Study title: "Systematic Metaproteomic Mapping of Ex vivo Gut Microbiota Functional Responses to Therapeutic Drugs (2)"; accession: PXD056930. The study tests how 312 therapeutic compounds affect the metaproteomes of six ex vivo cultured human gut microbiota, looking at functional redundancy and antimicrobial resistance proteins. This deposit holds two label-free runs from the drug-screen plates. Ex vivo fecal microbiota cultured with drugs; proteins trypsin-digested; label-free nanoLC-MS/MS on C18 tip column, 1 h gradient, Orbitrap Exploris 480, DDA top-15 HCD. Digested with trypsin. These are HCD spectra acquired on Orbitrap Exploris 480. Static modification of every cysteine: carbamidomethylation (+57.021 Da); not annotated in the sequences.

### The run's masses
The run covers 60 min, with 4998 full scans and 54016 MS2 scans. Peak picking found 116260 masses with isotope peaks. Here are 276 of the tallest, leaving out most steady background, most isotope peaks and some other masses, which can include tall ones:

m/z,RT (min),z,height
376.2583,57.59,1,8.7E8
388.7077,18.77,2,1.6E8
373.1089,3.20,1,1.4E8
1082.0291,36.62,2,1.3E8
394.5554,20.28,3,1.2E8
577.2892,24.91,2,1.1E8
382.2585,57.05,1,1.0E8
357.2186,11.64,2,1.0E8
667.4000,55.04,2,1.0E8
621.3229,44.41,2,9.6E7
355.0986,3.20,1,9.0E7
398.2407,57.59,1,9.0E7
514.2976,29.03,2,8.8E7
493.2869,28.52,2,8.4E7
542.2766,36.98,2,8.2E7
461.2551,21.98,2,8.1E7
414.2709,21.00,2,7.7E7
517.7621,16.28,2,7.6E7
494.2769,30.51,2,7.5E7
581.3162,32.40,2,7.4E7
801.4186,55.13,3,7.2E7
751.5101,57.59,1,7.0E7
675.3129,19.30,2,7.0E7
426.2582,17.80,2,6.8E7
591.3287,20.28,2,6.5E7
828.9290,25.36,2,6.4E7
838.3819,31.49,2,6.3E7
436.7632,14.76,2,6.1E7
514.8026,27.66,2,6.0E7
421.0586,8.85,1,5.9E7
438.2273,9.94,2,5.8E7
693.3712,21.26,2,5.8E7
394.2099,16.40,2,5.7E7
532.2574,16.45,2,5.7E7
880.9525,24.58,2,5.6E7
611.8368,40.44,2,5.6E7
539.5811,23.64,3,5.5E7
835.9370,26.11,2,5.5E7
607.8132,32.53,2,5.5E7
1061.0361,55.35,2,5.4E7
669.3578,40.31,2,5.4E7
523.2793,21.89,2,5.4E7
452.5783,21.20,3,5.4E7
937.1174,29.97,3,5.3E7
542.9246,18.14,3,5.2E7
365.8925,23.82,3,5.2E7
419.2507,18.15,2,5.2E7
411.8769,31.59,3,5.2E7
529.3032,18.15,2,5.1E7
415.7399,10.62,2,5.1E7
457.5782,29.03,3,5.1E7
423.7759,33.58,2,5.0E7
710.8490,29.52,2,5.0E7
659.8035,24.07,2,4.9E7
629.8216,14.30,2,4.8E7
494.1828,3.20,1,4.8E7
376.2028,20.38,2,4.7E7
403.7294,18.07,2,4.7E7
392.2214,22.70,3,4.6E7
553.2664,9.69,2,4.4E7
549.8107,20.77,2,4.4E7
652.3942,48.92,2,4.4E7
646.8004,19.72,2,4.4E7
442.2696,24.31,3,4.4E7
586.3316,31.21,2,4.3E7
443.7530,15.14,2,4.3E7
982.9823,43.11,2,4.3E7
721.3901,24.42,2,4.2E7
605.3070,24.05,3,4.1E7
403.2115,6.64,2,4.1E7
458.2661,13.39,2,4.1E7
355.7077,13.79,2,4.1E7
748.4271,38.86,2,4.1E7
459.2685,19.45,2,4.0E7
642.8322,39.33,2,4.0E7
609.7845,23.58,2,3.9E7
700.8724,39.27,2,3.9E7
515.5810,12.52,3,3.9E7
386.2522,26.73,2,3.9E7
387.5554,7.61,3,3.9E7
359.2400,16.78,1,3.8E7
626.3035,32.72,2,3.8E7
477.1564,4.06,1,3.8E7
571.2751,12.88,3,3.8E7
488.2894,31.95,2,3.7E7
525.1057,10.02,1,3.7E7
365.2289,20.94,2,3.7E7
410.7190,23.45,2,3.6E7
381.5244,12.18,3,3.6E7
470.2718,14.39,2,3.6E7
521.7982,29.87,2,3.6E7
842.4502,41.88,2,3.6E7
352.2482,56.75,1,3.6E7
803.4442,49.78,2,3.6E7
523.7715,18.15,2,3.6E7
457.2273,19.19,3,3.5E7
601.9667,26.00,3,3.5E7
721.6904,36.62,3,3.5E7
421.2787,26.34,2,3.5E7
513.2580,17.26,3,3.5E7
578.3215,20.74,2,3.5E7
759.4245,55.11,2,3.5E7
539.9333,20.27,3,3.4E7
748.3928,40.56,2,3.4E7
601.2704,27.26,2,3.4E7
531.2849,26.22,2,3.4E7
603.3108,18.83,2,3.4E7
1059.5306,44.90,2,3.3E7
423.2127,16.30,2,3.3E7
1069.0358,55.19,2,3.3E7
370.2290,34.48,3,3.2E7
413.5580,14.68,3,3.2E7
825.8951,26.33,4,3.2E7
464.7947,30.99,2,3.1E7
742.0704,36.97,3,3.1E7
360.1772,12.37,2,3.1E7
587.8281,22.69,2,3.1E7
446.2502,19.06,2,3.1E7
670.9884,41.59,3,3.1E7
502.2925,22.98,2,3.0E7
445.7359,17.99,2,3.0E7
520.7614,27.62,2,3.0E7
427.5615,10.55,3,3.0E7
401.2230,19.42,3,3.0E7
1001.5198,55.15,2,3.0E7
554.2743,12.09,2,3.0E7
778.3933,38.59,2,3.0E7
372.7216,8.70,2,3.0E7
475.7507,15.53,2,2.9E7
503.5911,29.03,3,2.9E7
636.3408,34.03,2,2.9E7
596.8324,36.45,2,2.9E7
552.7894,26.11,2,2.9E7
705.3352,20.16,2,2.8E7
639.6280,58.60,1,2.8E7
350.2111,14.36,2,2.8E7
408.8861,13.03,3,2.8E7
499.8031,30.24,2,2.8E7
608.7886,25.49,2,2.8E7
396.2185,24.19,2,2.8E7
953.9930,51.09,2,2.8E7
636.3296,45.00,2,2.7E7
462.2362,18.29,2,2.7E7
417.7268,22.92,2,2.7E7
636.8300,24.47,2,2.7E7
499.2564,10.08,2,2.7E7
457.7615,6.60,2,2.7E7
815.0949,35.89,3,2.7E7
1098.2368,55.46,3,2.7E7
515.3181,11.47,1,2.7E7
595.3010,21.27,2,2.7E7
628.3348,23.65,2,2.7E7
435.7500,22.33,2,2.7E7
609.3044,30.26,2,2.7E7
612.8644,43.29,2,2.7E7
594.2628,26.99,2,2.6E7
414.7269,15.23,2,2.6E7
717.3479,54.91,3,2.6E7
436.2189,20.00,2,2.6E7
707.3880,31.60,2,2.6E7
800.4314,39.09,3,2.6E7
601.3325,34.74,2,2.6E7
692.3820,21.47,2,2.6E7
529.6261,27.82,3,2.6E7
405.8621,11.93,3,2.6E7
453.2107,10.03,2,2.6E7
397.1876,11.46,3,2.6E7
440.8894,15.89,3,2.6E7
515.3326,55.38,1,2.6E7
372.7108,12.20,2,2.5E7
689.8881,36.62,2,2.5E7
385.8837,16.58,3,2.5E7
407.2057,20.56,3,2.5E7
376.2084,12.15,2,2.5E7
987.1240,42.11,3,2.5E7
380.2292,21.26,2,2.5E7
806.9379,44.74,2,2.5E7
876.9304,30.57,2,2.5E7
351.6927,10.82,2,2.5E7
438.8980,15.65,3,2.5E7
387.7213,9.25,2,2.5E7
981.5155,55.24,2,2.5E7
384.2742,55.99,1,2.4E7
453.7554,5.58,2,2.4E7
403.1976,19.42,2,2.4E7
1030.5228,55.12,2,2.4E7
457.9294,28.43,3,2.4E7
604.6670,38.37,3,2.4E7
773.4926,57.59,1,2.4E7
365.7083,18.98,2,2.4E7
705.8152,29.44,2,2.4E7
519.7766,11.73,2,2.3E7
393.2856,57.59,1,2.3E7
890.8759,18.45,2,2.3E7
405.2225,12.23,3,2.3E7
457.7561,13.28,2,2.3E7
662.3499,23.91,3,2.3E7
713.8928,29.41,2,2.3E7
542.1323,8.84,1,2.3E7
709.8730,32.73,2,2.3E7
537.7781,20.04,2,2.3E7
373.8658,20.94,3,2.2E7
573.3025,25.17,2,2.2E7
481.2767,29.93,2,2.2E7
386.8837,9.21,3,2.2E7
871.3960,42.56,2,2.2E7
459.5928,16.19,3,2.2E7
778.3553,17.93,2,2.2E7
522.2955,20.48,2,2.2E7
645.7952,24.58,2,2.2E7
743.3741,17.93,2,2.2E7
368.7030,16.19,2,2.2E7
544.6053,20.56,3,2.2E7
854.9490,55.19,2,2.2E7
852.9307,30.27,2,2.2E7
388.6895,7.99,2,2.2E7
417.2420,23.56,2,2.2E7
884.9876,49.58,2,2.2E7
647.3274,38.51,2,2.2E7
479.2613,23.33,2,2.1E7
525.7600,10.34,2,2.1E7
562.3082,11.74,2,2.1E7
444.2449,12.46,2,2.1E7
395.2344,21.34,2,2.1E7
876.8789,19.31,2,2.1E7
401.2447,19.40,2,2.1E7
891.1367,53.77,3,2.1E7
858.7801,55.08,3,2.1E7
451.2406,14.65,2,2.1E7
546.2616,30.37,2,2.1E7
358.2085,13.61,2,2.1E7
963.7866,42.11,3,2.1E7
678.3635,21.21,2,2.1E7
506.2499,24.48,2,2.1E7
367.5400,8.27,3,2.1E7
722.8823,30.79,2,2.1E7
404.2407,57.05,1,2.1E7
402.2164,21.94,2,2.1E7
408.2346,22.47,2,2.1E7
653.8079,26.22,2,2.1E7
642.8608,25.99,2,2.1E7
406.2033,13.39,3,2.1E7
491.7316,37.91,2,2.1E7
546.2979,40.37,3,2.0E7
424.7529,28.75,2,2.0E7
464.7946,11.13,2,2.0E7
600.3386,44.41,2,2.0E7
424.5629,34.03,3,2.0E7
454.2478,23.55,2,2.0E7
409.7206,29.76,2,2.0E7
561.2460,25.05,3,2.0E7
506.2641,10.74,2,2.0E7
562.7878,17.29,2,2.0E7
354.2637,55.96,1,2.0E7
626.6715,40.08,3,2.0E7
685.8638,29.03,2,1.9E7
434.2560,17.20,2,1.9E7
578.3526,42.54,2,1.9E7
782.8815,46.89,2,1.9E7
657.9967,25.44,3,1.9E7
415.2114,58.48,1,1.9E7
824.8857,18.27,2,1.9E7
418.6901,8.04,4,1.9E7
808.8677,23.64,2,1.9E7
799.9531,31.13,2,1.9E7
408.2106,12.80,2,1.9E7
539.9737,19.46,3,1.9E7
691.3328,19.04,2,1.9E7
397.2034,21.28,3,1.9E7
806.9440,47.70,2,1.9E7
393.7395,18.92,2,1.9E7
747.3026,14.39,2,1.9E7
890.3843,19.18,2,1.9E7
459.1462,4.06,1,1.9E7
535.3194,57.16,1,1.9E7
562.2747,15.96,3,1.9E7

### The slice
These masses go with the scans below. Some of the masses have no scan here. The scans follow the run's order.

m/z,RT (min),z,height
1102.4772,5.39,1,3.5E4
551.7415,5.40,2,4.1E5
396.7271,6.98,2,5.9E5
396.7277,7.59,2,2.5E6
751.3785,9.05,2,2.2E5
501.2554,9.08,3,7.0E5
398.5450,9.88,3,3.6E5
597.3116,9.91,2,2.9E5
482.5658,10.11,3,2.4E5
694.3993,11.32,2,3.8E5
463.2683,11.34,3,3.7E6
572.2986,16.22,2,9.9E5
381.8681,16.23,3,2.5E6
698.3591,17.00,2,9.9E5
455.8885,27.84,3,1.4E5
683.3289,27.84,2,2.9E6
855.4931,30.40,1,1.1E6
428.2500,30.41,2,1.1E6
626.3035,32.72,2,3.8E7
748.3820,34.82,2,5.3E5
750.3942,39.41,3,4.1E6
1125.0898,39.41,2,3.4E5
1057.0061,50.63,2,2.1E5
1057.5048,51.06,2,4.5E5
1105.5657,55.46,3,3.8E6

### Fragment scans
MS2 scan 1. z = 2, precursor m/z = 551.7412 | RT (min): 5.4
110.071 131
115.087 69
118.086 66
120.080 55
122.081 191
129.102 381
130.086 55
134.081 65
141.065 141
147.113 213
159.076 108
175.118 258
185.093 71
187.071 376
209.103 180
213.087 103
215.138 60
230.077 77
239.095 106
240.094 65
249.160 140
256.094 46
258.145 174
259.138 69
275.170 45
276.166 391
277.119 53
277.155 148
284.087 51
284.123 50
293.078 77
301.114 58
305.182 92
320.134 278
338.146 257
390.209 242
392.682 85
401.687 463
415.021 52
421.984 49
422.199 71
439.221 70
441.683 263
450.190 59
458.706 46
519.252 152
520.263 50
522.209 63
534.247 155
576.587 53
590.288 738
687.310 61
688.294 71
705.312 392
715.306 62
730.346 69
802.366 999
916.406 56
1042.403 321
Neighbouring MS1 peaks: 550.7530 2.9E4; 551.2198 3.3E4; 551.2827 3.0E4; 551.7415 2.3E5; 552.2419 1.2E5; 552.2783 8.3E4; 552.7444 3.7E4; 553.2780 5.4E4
Peak annotations: 175.118 y1 +R, 390.209 y3 +SQ, 519.252 y4 +E, 590.288 y5 +A, 705.312 y6 +D, 802.366 y7 +P, 401.687 y7^2, 916.406 y8 +N, 458.706 y8^2, 187.071 b2 +AD, 301.114 b3 +N, 687.310 y6-H2O, 688.294 y6-NH3, 392.682 y7-H2O^2, 450.190 y8-NH3^2, 284.087 b3-NH3, 159.076 a2, 185.093 int PD-CO, 213.087 int PD, 230.077 int DN, 284.123 int PDA
Candidate sequences:
1. ADNPDAESQR - 99%

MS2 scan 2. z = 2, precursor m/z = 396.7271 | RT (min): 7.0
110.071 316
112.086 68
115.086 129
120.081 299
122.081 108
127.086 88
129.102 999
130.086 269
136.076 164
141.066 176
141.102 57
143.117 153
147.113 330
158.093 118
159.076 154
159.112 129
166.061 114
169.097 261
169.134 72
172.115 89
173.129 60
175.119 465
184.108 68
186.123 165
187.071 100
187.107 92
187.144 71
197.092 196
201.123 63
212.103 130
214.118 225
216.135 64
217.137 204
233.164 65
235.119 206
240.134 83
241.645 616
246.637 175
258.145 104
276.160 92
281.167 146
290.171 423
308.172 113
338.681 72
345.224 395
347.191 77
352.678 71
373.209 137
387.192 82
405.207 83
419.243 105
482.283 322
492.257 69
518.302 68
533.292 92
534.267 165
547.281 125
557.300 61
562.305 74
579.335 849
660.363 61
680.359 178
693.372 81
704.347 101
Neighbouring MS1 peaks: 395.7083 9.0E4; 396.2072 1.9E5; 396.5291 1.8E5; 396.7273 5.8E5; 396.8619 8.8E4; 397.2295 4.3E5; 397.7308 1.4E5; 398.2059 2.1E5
Peak annotations: 175.119 y1 +R, 345.224 y3 +GI, 482.283 y4 +H, 241.645 y4^2, 579.335 y5 +P, 290.171 y5^2, 693.372 y6 +N, 347.191 y6^2, 214.118 b2 +VN, 158.093 y1-NH3, 562.305 y5-NH3, 338.681 y6-NH3^2, 197.092 b2-NH3, 186.123 a2, 308.172 int HGI, 110.071 Imm-H, 112.086 Imm-R-NH3
Candidate sequences:
1. VNPHGIR - 45%
2. VNPHGLR - 45%

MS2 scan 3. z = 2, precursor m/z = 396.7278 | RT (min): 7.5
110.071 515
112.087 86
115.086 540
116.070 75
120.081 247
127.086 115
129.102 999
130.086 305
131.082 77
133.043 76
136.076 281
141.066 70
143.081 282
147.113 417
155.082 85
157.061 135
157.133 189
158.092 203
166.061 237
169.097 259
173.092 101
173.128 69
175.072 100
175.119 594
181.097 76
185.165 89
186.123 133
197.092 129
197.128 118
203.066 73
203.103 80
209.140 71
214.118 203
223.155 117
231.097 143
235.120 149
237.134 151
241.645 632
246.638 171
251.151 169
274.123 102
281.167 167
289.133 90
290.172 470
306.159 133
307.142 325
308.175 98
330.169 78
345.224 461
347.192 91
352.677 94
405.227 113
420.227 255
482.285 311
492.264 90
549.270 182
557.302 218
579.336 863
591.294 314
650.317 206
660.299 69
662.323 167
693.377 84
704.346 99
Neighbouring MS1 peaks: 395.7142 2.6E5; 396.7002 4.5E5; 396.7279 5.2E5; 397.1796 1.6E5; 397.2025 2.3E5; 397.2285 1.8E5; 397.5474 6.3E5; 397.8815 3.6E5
Peak annotations: 175.119 y1 +R, 345.224 y3 +GI, 482.285 y4 +H, 241.645 y4^2, 579.336 y5 +P, 290.172 y5^2, 693.377 y6 +N, 347.192 y6^2, 214.118 b2 +VN, 158.092 y1-NH3, 197.092 b2-NH3, 186.123 a2, 405.227 int PHGI, 110.071 Imm-H, 112.087 Imm-R-NH3
Candidate sequences:
1. VNPHGIR - 45%
2. VNPHGLR - 45%

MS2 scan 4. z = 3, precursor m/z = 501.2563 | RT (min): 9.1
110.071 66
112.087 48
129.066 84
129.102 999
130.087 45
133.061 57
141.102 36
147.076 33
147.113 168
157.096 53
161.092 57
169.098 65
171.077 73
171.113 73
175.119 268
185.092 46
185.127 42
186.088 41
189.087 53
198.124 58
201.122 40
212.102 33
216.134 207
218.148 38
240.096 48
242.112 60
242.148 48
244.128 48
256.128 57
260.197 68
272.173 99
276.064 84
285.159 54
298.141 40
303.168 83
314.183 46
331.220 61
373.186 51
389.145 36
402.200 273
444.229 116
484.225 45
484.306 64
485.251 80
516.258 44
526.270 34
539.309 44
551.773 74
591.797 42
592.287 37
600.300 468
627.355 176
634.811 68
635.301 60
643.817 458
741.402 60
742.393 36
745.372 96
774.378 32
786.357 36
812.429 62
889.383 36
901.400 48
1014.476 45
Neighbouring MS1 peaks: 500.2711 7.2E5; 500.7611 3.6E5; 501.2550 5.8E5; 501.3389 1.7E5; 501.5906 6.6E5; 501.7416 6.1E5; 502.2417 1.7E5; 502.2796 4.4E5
Peak annotations: 175.119 y1 +R, 331.220 y2 +R, 402.200 y6^2, 516.258 y8^2 +LD, 551.773 y9^2 +A, 600.300 y10^2 +P, 643.817 y11^2 +S, 216.134 b2 +SK, 303.168 b3 +S, 539.309 y4-NH3, 901.400 y7-NH3, 1014.476 y8-NH3, 634.811 y11-H2O^2, 635.301 y11-NH3^2, 198.124 b2-H2O, 256.128 int SPA, 112.087 Imm-R-NH3
Candidate sequences:
1. SKSPALDSCPQRR - 99%

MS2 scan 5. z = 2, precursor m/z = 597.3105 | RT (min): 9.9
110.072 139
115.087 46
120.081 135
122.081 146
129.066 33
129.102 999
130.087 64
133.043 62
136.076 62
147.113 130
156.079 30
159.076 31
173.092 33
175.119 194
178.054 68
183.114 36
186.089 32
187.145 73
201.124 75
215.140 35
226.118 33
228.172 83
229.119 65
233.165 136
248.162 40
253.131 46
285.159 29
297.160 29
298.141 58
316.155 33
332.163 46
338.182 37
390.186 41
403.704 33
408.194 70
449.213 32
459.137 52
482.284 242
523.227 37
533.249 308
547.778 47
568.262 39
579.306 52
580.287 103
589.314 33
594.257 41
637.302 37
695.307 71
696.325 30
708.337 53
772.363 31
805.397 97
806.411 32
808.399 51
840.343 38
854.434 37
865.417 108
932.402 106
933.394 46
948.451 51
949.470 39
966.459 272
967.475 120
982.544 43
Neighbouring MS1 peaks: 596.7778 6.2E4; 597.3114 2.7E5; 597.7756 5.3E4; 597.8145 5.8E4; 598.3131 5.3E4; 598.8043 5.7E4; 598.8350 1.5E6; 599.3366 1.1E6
Peak annotations: 147.113 y1 +K, 248.162 y2 +T, 408.194 y3 +C, 523.227 y4 +D, 594.257 y5 +A, 695.307 y6 +T, 808.399 y7 +L, 865.417 y8 +G, 966.459 y9 +T, 547.778 y10^2 +K, 228.172 b2 +VK, 129.102 y1-H2O, 130.087 y1-NH3, 390.186 y3-H2O, 948.451 y9-H2O, 133.043 Imm-C(cam)
Candidate sequences:
1. VKTGLTADCTK - 99%

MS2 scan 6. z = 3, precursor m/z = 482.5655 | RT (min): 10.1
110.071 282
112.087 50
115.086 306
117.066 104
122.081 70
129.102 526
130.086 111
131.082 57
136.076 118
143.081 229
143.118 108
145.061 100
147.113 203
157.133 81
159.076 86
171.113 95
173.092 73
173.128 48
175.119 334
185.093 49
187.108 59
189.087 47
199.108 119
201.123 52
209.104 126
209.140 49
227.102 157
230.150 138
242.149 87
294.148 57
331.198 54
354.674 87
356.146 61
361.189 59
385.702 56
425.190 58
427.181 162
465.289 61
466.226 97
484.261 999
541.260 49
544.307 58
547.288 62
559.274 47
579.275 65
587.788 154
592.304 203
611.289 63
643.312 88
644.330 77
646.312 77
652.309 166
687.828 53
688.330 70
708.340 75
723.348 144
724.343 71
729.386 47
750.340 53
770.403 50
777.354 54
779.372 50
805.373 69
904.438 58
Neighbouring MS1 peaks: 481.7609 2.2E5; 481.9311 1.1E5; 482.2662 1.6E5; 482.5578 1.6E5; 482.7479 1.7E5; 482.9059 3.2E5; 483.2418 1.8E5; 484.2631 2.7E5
Peak annotations: 175.119 y1 +R, 466.226 y7^2, 559.274 y9^2 +SV, 587.788 y10^2 +G, 687.828 y12^2 +AE, 143.081 b2 +AA, 652.309 b7, 777.354 y6-NH3, 579.275 y10-NH3^2, 643.312 y11-H2O^2, 115.086 a2, 723.348 p^2, 110.071 Imm-H, 112.087 Imm-R-NH3, 688.330 y12^2 iso1
Candidate sequences:
1. AAEGSVHSDNFRR - 85%
2. none of these - 15%

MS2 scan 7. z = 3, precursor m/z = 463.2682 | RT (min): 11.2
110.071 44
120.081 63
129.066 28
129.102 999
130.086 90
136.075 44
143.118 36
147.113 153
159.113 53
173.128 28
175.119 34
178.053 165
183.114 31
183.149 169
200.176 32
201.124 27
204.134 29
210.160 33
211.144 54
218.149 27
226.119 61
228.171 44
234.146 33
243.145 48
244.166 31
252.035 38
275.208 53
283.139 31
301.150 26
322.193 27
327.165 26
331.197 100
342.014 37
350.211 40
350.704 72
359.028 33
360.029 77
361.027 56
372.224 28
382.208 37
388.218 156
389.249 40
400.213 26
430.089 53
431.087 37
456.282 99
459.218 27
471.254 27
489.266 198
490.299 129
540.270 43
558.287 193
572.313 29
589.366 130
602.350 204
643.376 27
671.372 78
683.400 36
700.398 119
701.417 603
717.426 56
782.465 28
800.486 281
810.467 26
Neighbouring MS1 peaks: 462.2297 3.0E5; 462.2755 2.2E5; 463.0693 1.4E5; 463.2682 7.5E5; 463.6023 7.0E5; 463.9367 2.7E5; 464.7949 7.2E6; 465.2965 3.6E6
Peak annotations: 147.113 y1 +K, 275.208 y2 +K, 389.249 y3 +N, 490.299 y4 +T, 589.366 y5 +V, 717.426 y6 +Q, 301.150 b3 +DGK, 400.213 b4 +V, 558.287 b6 +TG, 671.372 b7 +I, 129.102 y1-H2O, 130.086 y1-NH3, 372.224 y3-NH3, 700.398 y6-NH3, 350.211 y6-H2O^2, 350.704 y6-NH3^2, 283.139 b3-H2O, 382.208 b4-H2O, 643.376 a7
Candidate sequences:
1. DGKVTGIQVTNKK - 99%

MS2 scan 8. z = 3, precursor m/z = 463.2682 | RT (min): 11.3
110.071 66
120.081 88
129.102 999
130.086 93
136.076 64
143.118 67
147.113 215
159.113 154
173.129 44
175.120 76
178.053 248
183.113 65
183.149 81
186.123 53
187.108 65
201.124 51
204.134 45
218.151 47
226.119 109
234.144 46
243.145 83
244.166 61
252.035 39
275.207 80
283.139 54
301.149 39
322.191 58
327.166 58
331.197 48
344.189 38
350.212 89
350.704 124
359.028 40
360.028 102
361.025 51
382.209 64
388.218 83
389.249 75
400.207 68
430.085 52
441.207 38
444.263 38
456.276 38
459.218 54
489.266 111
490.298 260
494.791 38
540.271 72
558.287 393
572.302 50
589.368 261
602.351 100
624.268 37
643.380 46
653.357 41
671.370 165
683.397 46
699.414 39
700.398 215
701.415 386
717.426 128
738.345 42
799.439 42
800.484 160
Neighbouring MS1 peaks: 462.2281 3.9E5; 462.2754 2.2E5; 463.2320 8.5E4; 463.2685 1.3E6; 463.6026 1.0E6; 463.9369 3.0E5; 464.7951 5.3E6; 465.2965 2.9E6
The same precursor as scan 7 and at about the same time. The peaks in common include scan 7's b6, b7, y1, y2, y3, y4, y5 and y6.
Peak annotations: 147.113 y1 +K, 275.207 y2 +K, 389.249 y3 +N, 490.298 y4 +T, 589.368 y5 +V, 717.426 y6 +Q, 444.263 y8^2 +GI, 494.791 y9^2 +T, 301.149 b3 +DGK, 558.287 b6 +VTG, 671.370 b7 +I, 799.439 b8 +Q, 129.102 y1-H2O, 130.086 y1-NH3, 699.414 y6-H2O, 700.398 y6-NH3, 350.212 y6-H2O^2, 350.704 y6-NH3^2, 283.139 b3-H2O, 382.209 b4-H2O, 540.271 b6-H2O, 653.357 b7-H2O, 643.380 a7
Candidate sequences:
1. DGKVTGIQVTNKK - 99%

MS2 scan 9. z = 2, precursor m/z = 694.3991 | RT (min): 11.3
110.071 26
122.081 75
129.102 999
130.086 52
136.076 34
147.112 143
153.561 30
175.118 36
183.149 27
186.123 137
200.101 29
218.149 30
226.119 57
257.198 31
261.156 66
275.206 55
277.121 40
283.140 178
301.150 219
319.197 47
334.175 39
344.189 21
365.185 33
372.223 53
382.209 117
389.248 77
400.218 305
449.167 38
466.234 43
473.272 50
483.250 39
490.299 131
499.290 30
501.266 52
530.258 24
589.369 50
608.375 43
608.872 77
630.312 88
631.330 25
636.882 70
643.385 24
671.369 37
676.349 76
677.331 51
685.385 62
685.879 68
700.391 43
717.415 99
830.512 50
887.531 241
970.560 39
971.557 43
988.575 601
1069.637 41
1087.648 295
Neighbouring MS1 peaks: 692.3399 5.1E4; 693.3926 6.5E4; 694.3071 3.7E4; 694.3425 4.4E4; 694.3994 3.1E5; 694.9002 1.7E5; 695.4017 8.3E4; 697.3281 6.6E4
Same neutral mass as scan 7, at another charge and at about the same time. Shared peaks include scan 7's b4, b7, y1, y2, y3, y4, y5 and y6.
Peak annotations: 147.112 y1 +K, 275.206 y2 +K, 389.248 y3 +N, 490.299 y4 +T, 589.369 y5 +V, 717.415 y6 +Q, 830.512 y7 +I, 887.531 y8 +G, 988.575 y9 +T, 1087.648 y10 +V, 608.375 y11^2 +K, 636.882 y12^2 +G, 301.150 b3 +DGK, 400.218 b4 +V, 501.266 b5 +T, 671.369 b7 +GI, 129.102 y1-H2O, 130.086 y1-NH3, 257.198 y2-H2O, 372.223 y3-NH3, 473.272 y4-NH3, 700.391 y6-NH3, 970.560 y9-H2O, 971.557 y9-NH3, 1069.637 y10-H2O, 283.140 b3-H2O, 382.209 b4-H2O, 483.250 b5-H2O, 685.385 p-H2O^2, 685.879 p-NH3^2, 186.123 int GK, 344.189 int TNK
Candidate sequences:
1. DGKVTGIQVTNKK - 99%

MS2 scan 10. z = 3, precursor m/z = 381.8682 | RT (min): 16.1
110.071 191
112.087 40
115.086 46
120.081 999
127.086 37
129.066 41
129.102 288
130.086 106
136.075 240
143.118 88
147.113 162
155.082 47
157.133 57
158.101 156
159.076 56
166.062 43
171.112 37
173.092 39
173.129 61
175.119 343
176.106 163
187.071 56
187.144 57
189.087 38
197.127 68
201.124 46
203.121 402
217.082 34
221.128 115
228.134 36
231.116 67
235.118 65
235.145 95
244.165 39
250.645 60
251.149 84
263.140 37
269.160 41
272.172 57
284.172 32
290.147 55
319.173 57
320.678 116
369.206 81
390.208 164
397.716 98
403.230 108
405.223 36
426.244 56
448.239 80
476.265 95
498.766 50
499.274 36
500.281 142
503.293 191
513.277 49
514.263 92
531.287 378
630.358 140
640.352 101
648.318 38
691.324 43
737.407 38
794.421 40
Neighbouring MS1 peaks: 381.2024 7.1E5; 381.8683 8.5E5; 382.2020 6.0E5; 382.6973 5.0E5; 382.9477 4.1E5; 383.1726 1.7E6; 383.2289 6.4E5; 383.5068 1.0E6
Peak annotations: 175.119 y1 +R, 319.173 y3 +GS, 390.208 y4 +A, 503.293 y5 +L, 640.352 y6 +H, 320.678 y6^2, 737.407 y7 +P, 369.206 y7^2, 794.421 y8 +G, 397.716 y8^2, 448.239 y9^2 +T, 498.766 y10^2 +T, 231.116 b2-H2O, 221.128 a2, 405.223 int GPHL, 476.265 int PHLAG, 110.071 Imm-H, 112.087 Imm-R-NH3, 120.081 Imm-F
Candidate sequences:
1. FTTGPHLAGSR - 99%

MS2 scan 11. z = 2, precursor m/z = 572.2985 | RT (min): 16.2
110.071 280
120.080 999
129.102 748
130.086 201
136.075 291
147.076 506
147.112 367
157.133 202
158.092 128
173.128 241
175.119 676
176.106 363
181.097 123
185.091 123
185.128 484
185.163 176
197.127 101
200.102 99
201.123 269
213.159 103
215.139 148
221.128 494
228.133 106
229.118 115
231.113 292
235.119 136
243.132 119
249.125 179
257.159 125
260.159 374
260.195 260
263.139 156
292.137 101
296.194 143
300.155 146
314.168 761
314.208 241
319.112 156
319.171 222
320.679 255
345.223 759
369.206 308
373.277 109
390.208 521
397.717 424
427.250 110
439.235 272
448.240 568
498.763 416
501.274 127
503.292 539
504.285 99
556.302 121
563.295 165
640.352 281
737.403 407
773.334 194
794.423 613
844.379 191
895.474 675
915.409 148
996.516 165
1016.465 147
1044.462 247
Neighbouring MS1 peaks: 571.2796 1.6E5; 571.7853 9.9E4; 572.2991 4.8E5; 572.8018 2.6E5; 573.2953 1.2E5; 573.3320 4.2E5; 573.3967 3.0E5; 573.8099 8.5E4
The same neutral mass as scan 10, at another charge and at about the same time. Recurring here: that scan's y6, y6^2, y7, y7^2, y8, y8^2, y9^2 and y10^2.
Peak annotations: 175.119 y1 +R, 319.171 y3 +GS, 390.208 y4 +A, 503.292 y5 +L, 640.352 y6 +H, 320.679 y6^2, 737.403 y7 +P, 369.206 y7^2, 794.423 y8 +G, 397.717 y8^2, 895.474 y9 +T, 448.240 y9^2, 996.516 y10 +T, 498.763 y10^2, 249.125 b2 +FT, 158.092 y1-NH3, 439.235 y9-H2O^2, 231.113 b2-H2O, 221.128 a2, 563.295 p-H2O^2, 157.133 int LA-CO, 185.128 int LA, 235.119 int PH, 110.071 Imm-H, 120.080 Imm-F
Candidate sequences:
1. FTTGPHLAGSR - 99%

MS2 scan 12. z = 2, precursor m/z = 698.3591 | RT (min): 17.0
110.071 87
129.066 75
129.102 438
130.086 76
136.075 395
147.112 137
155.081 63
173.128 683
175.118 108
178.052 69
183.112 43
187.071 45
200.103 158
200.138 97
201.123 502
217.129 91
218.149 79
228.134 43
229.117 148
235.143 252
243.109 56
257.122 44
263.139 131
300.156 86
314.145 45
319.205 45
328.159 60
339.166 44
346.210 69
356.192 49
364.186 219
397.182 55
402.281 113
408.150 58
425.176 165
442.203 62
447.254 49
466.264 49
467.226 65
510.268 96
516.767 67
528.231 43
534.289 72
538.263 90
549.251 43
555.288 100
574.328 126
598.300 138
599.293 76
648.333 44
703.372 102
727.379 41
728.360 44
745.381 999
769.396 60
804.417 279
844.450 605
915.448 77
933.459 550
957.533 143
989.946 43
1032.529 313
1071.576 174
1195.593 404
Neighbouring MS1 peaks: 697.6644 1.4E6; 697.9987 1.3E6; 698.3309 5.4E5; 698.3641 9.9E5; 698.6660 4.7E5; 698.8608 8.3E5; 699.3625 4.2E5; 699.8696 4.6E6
Peak annotations: 175.118 y1 +R, 402.281 y3 +KV, 574.328 y5 +GD, 703.372 y6 +E, 804.417 y7 +T, 933.459 y8 +E, 1032.529 y9 +V, 516.767 y9^2, 1195.593 y10 +Y, 598.300 y10^2, 201.123 b2 +TV, 364.186 b3 +Y, 915.448 y8-H2O, 183.112 b2-H2O, 173.128 a2, 187.071 int EG, 229.117 int VE, 235.143 int VY-CO, 263.139 int VY, 136.075 Imm-Y
Candidate sequences:
1. TVYVETEGDKVR - 99%

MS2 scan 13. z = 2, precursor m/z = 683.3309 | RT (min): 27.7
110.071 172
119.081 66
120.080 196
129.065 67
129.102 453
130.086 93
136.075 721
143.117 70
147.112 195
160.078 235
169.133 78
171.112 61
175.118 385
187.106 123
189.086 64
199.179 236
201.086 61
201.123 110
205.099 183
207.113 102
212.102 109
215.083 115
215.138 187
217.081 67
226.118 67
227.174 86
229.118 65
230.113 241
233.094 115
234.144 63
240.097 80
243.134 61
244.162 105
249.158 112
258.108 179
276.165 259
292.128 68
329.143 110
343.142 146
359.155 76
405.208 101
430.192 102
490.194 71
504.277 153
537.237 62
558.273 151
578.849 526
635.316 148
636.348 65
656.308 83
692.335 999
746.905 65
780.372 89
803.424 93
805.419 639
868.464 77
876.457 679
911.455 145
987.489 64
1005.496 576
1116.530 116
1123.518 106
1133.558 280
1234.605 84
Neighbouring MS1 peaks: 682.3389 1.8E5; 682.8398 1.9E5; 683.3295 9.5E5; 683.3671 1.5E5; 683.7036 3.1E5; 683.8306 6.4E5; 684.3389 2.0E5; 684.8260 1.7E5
Peak annotations: 175.118 y1 +R, 276.165 y2 +T, 405.208 y3 +E, 504.277 y4 +V, 635.316 y5 +M, 692.335 y6 +G, 805.419 y7 +L, 876.457 y8 +A, 1005.496 y9 +E, 1133.558 y10 +Q, 1234.605 y11 +T, 233.094 b2 +MT, 490.194 b4 +QE, 987.489 y9-H2O, 1116.530 y10-NH3, 558.273 y10-H2O^2, 215.083 b2-H2O, 343.142 b3-H2O, 656.308 b6-H2O, 205.099 a2, 143.117 int LG-CO, 171.112 int LG, 201.086 int EA, 201.123 int VE-CO, 212.102 int TQ-H2O, 229.118 int VE, 230.113 int TQ, 240.097 int QE-H2O, 258.108 int QE, 329.143 int QEA, 359.155 int TQE, 430.192 int TQEA
Candidate sequences:
1. MTQEALGMVETR - 99%

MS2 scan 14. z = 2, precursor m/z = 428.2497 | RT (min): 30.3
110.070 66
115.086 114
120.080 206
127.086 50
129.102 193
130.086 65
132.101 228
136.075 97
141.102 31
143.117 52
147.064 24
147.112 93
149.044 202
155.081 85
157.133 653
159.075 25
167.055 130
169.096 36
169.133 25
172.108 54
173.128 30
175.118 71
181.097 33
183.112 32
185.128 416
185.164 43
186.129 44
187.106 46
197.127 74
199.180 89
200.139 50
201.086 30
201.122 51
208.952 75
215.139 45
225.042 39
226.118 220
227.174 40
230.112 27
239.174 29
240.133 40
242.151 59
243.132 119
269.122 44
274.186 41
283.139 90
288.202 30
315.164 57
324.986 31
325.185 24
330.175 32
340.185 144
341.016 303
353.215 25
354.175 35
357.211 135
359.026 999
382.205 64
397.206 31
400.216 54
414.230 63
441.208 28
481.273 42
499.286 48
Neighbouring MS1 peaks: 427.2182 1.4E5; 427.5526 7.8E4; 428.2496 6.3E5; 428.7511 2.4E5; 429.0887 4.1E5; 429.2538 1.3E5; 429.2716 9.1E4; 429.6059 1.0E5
Peak annotations: 132.101 y1 +L, 357.211 y3 +PQ, 414.230 y4 +G, 185.128 b2 +AL, 499.286 b6, 243.132 y2-NH3, 340.185 y3-NH3, 397.206 y4-NH3, 353.215 b4-H2O, 481.273 b6-H2O, 157.133 a2, 226.118 int AGP, 283.139 int GPQ, 315.164 int VSAG, 354.175 int AGPQ, 186.129 b2 iso1
Candidate sequences:
1. ALVSAGPQL - 95%

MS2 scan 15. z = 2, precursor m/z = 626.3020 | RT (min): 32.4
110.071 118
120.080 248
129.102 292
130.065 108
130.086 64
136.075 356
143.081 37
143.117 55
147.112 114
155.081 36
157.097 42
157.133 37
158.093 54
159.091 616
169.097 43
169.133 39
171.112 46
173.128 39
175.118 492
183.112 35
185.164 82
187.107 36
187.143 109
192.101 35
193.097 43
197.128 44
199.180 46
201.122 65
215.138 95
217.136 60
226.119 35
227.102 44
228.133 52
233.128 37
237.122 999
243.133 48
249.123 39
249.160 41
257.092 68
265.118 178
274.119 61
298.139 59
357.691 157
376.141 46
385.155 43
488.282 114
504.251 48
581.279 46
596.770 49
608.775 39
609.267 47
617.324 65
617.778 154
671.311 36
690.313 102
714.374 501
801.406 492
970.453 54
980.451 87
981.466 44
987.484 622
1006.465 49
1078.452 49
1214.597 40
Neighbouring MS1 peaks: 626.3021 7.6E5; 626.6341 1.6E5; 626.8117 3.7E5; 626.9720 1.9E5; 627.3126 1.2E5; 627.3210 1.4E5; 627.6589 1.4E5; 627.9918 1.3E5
Peak annotations: 175.118 y1 +R, 488.282 y4 +AIE, 617.324 y5 +E, 714.374 y6 +P, 357.691 y6^2, 801.406 y7 +S, 987.484 y8 +W, 265.118 b2 +TY, 158.093 y1-NH3, 970.453 y8-NH3, 237.122 a2, 215.138 int IE-CO, 227.102 int PE, 243.133 int IE, 274.119 int WS, 298.139 int PEA, 136.075 Imm-Y, 159.091 Imm-W
Candidate sequences:
1. TYWSPEAIER - 99%

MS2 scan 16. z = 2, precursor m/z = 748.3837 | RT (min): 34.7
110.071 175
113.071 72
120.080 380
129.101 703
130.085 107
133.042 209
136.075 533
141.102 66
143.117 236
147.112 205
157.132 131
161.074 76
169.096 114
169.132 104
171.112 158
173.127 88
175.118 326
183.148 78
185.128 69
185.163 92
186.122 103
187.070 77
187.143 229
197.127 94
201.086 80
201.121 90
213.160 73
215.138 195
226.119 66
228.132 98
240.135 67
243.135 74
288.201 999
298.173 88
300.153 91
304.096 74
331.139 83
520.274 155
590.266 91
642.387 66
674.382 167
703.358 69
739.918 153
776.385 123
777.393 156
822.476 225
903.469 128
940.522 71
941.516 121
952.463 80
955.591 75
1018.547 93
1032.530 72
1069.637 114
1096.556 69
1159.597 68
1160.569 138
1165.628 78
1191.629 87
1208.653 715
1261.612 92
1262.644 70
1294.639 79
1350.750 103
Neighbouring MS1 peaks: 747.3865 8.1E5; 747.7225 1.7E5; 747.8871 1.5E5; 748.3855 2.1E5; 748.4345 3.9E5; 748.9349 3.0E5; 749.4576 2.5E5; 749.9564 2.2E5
Peak annotations: 147.112 y1 +K, 520.274 y4 +PEF, 1018.547 y9, 1165.628 y10 +F, 171.112 b2 +AV, 331.139 b3 +C, 129.101 y1-H2O, 130.085 y1-NH3, 143.117 a2, 120.080 Imm-F, 133.042 Imm-C(cam)
Candidate sequences:
1. AVCFGEALKPEFK - 90%

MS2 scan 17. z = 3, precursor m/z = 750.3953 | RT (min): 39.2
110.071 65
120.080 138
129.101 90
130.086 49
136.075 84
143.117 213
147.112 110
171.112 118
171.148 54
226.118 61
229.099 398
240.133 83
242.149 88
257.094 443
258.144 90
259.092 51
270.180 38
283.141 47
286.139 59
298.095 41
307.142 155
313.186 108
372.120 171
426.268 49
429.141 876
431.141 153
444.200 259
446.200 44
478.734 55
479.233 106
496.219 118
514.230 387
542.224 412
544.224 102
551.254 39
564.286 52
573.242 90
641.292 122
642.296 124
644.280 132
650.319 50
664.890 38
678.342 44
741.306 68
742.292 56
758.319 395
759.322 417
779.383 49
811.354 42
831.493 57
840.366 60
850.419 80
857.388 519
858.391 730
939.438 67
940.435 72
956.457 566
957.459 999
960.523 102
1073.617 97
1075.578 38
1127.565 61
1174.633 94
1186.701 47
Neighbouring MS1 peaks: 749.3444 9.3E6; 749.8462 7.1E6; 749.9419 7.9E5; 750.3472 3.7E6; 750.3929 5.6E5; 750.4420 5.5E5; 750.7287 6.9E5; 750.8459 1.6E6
Peak annotations: 147.112 y1 +K, 678.342 y8, 779.383 y9 +T, 850.419 y10 +A, 1174.633 b11, 129.101 y1-H2O, 130.086 y1-NH3, 120.080 Imm-F
Candidate sequences:
1. ASFAGLRPLFNPQATGSAGSTAK - 60%
2. none of these - 40%
Looks chimeric with: AVAALLETVKGEVAK/2 at m/z 749.94, with 171.112 b2, 242.149 b3, 313.186 b4, 426.268 b5, 831.493 y8, 1073.617 y10, 1186.701 y11

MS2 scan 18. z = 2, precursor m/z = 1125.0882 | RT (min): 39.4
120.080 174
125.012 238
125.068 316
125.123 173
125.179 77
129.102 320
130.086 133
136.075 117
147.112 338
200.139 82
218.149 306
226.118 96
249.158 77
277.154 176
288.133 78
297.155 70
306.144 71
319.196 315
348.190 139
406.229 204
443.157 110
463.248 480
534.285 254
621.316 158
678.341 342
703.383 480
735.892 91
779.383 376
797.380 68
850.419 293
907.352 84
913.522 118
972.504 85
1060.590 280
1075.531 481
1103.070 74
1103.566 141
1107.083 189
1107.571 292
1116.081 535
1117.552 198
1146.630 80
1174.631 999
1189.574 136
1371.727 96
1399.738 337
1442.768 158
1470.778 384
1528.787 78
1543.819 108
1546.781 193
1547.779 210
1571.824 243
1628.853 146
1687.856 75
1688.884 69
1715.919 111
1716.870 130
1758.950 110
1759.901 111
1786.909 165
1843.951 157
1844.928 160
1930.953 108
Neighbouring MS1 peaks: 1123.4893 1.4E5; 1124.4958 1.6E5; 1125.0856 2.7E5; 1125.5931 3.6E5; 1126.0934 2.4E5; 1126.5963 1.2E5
Peak annotations: 147.112 y1 +K, 218.149 y2 +A, 319.196 y3 +T, 406.229 y4 +S, 463.248 y5 +G, 534.285 y6 +A, 621.316 y7 +S, 678.341 y8 +G, 779.383 y9 +T, 850.419 y10 +A, 1075.531 y12 +PQ, 1189.574 y13 +N, 1546.781 y16 +PLF, 972.504 y20^2, 306.144 b3 +ASF, 703.383 b7, 913.522 b9 +PL, 1060.590 b10 +F, 1174.631 b11 +N, 1399.738 b13 +PQ, 1470.778 b14 +A, 735.892 b14^2, 1571.824 b15 +T, 1628.853 b16 +G, 1786.909 b18 +SA, 1843.951 b19 +G, 1930.953 b20 +S, 129.102 y1-H2O, 130.086 y1-NH3, 200.139 y2-H2O, 288.133 b3-H2O, 1146.630 a11, 1116.081 p-H2O^2, 226.118 int PQ, 297.155 int PQA, 120.080 Imm-F, 1547.779 y16 iso1
Candidate sequences:
1. ASFAGLRPLFNPQATGSAGSTAK - 99%

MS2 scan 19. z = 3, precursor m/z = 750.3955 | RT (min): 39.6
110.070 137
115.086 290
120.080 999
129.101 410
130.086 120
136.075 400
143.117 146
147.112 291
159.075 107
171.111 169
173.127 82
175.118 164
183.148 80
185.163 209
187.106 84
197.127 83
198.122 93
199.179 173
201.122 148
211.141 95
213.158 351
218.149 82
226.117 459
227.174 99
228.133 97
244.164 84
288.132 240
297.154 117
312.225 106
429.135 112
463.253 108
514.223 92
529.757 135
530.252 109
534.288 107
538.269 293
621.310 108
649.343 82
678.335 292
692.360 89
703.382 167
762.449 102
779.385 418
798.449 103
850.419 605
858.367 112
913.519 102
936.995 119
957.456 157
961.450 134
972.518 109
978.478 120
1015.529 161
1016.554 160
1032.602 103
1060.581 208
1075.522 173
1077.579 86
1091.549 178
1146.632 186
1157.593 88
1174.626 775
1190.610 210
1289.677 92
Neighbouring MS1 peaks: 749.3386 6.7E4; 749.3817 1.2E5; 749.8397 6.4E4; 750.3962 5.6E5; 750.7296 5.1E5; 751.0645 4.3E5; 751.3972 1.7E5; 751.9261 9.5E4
Same neutral mass as scan 18, in a different charge state and at about the same time. The peaks in common include scan 18's y5, y6, y7, y8, y9, y10, y12 and y20^2.
Peak annotations: 147.112 y1 +K, 218.149 y2 +A, 463.253 y5 +GST, 534.288 y6 +A, 621.310 y7 +S, 678.335 y8 +G, 779.385 y9 +T, 850.419 y10 +A, 978.478 y11 +Q, 1075.522 y12 +P, 538.269 y12^2, 936.995 y19^2, 972.518 y20^2 +A, 159.075 b2 +AS, 703.382 b7, 913.519 b9 +PL, 1060.581 b10 +F, 1174.626 b11 +N, 129.101 y1-H2O, 130.086 y1-NH3, 201.122 y2-NH3, 961.450 y11-NH3, 529.757 y12-NH3^2, 288.132 b3-H2O, 1157.593 b11-NH3, 1146.632 a11, 143.117 int GL-CO, 171.111 int GL, 183.148 int PL-CO, 198.122 int PQ-CO, 211.141 int PL, 226.117 int PQ, 297.154 int PQA, 120.080 Imm-F
Candidate sequences:
1. ASFAGLRPLFNPQATGSAGSTAK - 99%

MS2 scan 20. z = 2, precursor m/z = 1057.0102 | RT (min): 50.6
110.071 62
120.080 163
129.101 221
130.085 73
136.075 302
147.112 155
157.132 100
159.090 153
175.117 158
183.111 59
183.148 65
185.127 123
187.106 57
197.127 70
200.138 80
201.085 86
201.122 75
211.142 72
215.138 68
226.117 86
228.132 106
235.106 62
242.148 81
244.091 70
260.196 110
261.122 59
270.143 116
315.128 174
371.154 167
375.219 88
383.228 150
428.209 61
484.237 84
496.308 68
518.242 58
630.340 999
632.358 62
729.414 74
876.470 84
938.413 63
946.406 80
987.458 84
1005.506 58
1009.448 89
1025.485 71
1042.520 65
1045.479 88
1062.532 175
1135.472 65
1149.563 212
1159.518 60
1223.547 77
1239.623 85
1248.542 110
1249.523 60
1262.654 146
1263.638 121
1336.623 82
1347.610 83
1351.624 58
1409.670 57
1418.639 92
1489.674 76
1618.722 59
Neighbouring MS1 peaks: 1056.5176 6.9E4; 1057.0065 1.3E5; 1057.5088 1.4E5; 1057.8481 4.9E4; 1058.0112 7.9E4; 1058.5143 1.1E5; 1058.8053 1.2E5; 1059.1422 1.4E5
Peak annotations: 147.112 y1 +K, 260.196 y2 +L, 375.219 y3 +D, 630.340 y6 +PSA, 729.414 y7 +V, 876.470 y8 +F, 1005.506 y9 +E, 1062.532 y10 +G, 1149.563 y11 +S, 1262.654 y12 +L, 1409.670 y13 +M[Oxidation], 185.127 b2 +AL, 129.101 y1-H2O, 130.085 y1-NH3, 946.406 b8-H2O, 157.132 a2, 183.111 int LS-H2O, 197.127 int VP, 201.122 int LS, 261.122 int M[Oxidation]L, 371.154 int PSAD, 484.237 int PSADL, 120.080 Imm-F, 159.090 Imm-W
Candidate sequences:
1. ALMSDWM[Oxidation]LSGEFVPSADLK - 85%
2. ALM[Oxidation]SDWMLSGEFVPSADLK - 5%

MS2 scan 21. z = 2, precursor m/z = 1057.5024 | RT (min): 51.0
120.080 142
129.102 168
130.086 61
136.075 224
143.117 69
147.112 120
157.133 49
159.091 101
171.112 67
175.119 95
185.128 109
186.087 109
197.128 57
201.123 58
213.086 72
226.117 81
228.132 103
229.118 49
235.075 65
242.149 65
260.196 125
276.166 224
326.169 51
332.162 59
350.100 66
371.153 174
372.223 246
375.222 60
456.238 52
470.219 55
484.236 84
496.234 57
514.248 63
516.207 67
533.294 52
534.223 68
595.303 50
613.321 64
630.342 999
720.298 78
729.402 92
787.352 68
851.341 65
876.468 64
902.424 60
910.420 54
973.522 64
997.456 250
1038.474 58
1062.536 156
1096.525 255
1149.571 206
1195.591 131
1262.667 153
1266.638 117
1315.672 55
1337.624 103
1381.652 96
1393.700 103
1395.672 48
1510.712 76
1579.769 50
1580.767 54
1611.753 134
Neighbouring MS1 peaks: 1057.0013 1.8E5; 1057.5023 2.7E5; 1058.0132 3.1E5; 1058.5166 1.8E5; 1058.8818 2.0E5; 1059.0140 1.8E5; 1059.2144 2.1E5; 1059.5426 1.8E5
Peak annotations: 147.112 y1 +K, 260.196 y2 +L, 375.222 y3 +D, 533.294 y5 +SA, 630.342 y6 +P, 729.402 y7 +V, 876.468 y8 +F, 1062.536 y10 +GE, 1149.571 y11 +S, 1262.667 y12 +L, 1393.700 y13 +M, 1579.769 y14 +W, 185.128 b2 +AL, 332.162 b3 +M[Oxidation], 534.223 b5 +SD, 720.298 b6 +W, 851.341 b7 +M, 129.102 y1-H2O, 130.086 y1-NH3, 613.321 y6-NH3, 470.219 b5-CH4SO, 516.207 b5-H2O, 157.133 a2, 197.128 int VP, 201.123 int LS, 229.118 int DL, 235.075 int M[Oxidation]S, 350.100 int M[Oxidation]SD, 371.153 int PSAD, 484.236 int PSADL, 120.080 Imm-F, 159.091 Imm-W, 1580.767 y14 iso1
Candidate sequences:
1. ALM[Oxidation]SDWMLSGEFVPSADLK picked at isotope +1 - 99%

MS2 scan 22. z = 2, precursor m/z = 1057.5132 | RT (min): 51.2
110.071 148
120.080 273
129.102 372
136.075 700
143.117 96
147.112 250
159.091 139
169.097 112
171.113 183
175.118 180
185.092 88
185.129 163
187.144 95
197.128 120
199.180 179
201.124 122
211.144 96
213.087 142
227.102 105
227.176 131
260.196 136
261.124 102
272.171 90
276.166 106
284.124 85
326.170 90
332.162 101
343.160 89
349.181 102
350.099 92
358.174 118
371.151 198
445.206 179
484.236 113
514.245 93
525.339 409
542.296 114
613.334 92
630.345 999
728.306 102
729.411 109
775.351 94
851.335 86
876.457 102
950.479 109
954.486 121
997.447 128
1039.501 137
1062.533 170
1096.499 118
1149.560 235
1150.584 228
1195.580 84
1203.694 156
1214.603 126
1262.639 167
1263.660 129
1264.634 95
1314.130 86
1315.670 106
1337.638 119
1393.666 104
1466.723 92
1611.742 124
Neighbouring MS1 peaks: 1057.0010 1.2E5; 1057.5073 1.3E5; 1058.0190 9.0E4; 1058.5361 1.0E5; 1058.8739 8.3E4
Peak annotations: 147.112 y1 +K, 260.196 y2 +L, 630.345 y6, 729.411 y7 +V, 1062.533 y10 +GEF, 1149.560 y11 +S, 1262.639 y12 +L, 185.129 b2 +AL, 332.162 b3 +M[Oxidation], 851.335 b7, 129.102 y1-H2O, 350.099 int M[Oxidation]SD, 371.151 int PSAD, 484.236 int PSADL, 120.080 Imm-F, 159.091 Imm-W
Candidate sequences:
1. ALM[Oxidation]SDWMLSGEFVPSADLK picked at isotope +1 - 65%
2. ALMSDWM[Oxidation]LSGEFVPSADLK picked at isotope +1 - 25%

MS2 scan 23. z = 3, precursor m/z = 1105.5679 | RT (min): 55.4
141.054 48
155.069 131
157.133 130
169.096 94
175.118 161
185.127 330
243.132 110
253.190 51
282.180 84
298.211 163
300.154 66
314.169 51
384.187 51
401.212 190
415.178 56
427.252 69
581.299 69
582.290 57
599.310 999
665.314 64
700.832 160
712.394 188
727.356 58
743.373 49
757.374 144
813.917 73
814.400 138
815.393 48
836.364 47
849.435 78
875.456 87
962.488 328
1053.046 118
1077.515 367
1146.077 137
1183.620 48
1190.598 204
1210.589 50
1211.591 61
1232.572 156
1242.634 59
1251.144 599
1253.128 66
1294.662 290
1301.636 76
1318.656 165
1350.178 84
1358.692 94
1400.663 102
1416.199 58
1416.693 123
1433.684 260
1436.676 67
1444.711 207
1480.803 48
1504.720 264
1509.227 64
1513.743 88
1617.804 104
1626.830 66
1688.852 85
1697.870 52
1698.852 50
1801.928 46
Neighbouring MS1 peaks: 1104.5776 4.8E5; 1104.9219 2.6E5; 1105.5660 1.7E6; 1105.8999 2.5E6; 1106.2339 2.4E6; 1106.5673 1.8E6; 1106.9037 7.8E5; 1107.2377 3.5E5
Peak annotations: none made
Candidate sequences: no reliable match

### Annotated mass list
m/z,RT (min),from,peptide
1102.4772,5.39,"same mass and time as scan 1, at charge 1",ADNPDAESQR
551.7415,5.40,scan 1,ADNPDAESQR
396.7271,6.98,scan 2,VNPHGIR (I or L uncertain)
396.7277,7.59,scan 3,VNPHGIR (I or L uncertain)
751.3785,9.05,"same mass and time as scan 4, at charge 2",SKSPALDSCPQRR
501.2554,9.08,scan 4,SKSPALDSCPQRR
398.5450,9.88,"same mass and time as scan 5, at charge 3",VKTGLTADCTK
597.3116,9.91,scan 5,VKTGLTADCTK
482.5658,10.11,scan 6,AAEGSVHSDNFRR
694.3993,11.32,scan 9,DGKVTGIQVTNKK
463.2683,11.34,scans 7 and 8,DGKVTGIQVTNKK
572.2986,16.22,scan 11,FTTGPHLAGSR
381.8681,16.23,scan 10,FTTGPHLAGSR
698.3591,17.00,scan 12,TVYVETEGDKVR
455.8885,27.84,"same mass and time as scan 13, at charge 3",MTQEALGMVETR
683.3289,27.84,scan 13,MTQEALGMVETR
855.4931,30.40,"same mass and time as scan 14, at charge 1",ALVSAGPQL
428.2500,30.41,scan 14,ALVSAGPQL
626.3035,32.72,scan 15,TYWSPEAIER
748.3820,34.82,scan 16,AVCFGEALKPEFK
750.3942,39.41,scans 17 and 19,ASFAGLRPLFNPQATGSAGSTAK
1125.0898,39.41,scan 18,ASFAGLRPLFNPQATGSAGSTAK
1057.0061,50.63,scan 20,ALMSDWM[Oxidation]LSGEFVPSADLK (site uncertain)
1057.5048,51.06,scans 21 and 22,ALM[Oxidation]SDWMLSGEFVPSADLK picked at isotope +1
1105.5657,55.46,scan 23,no label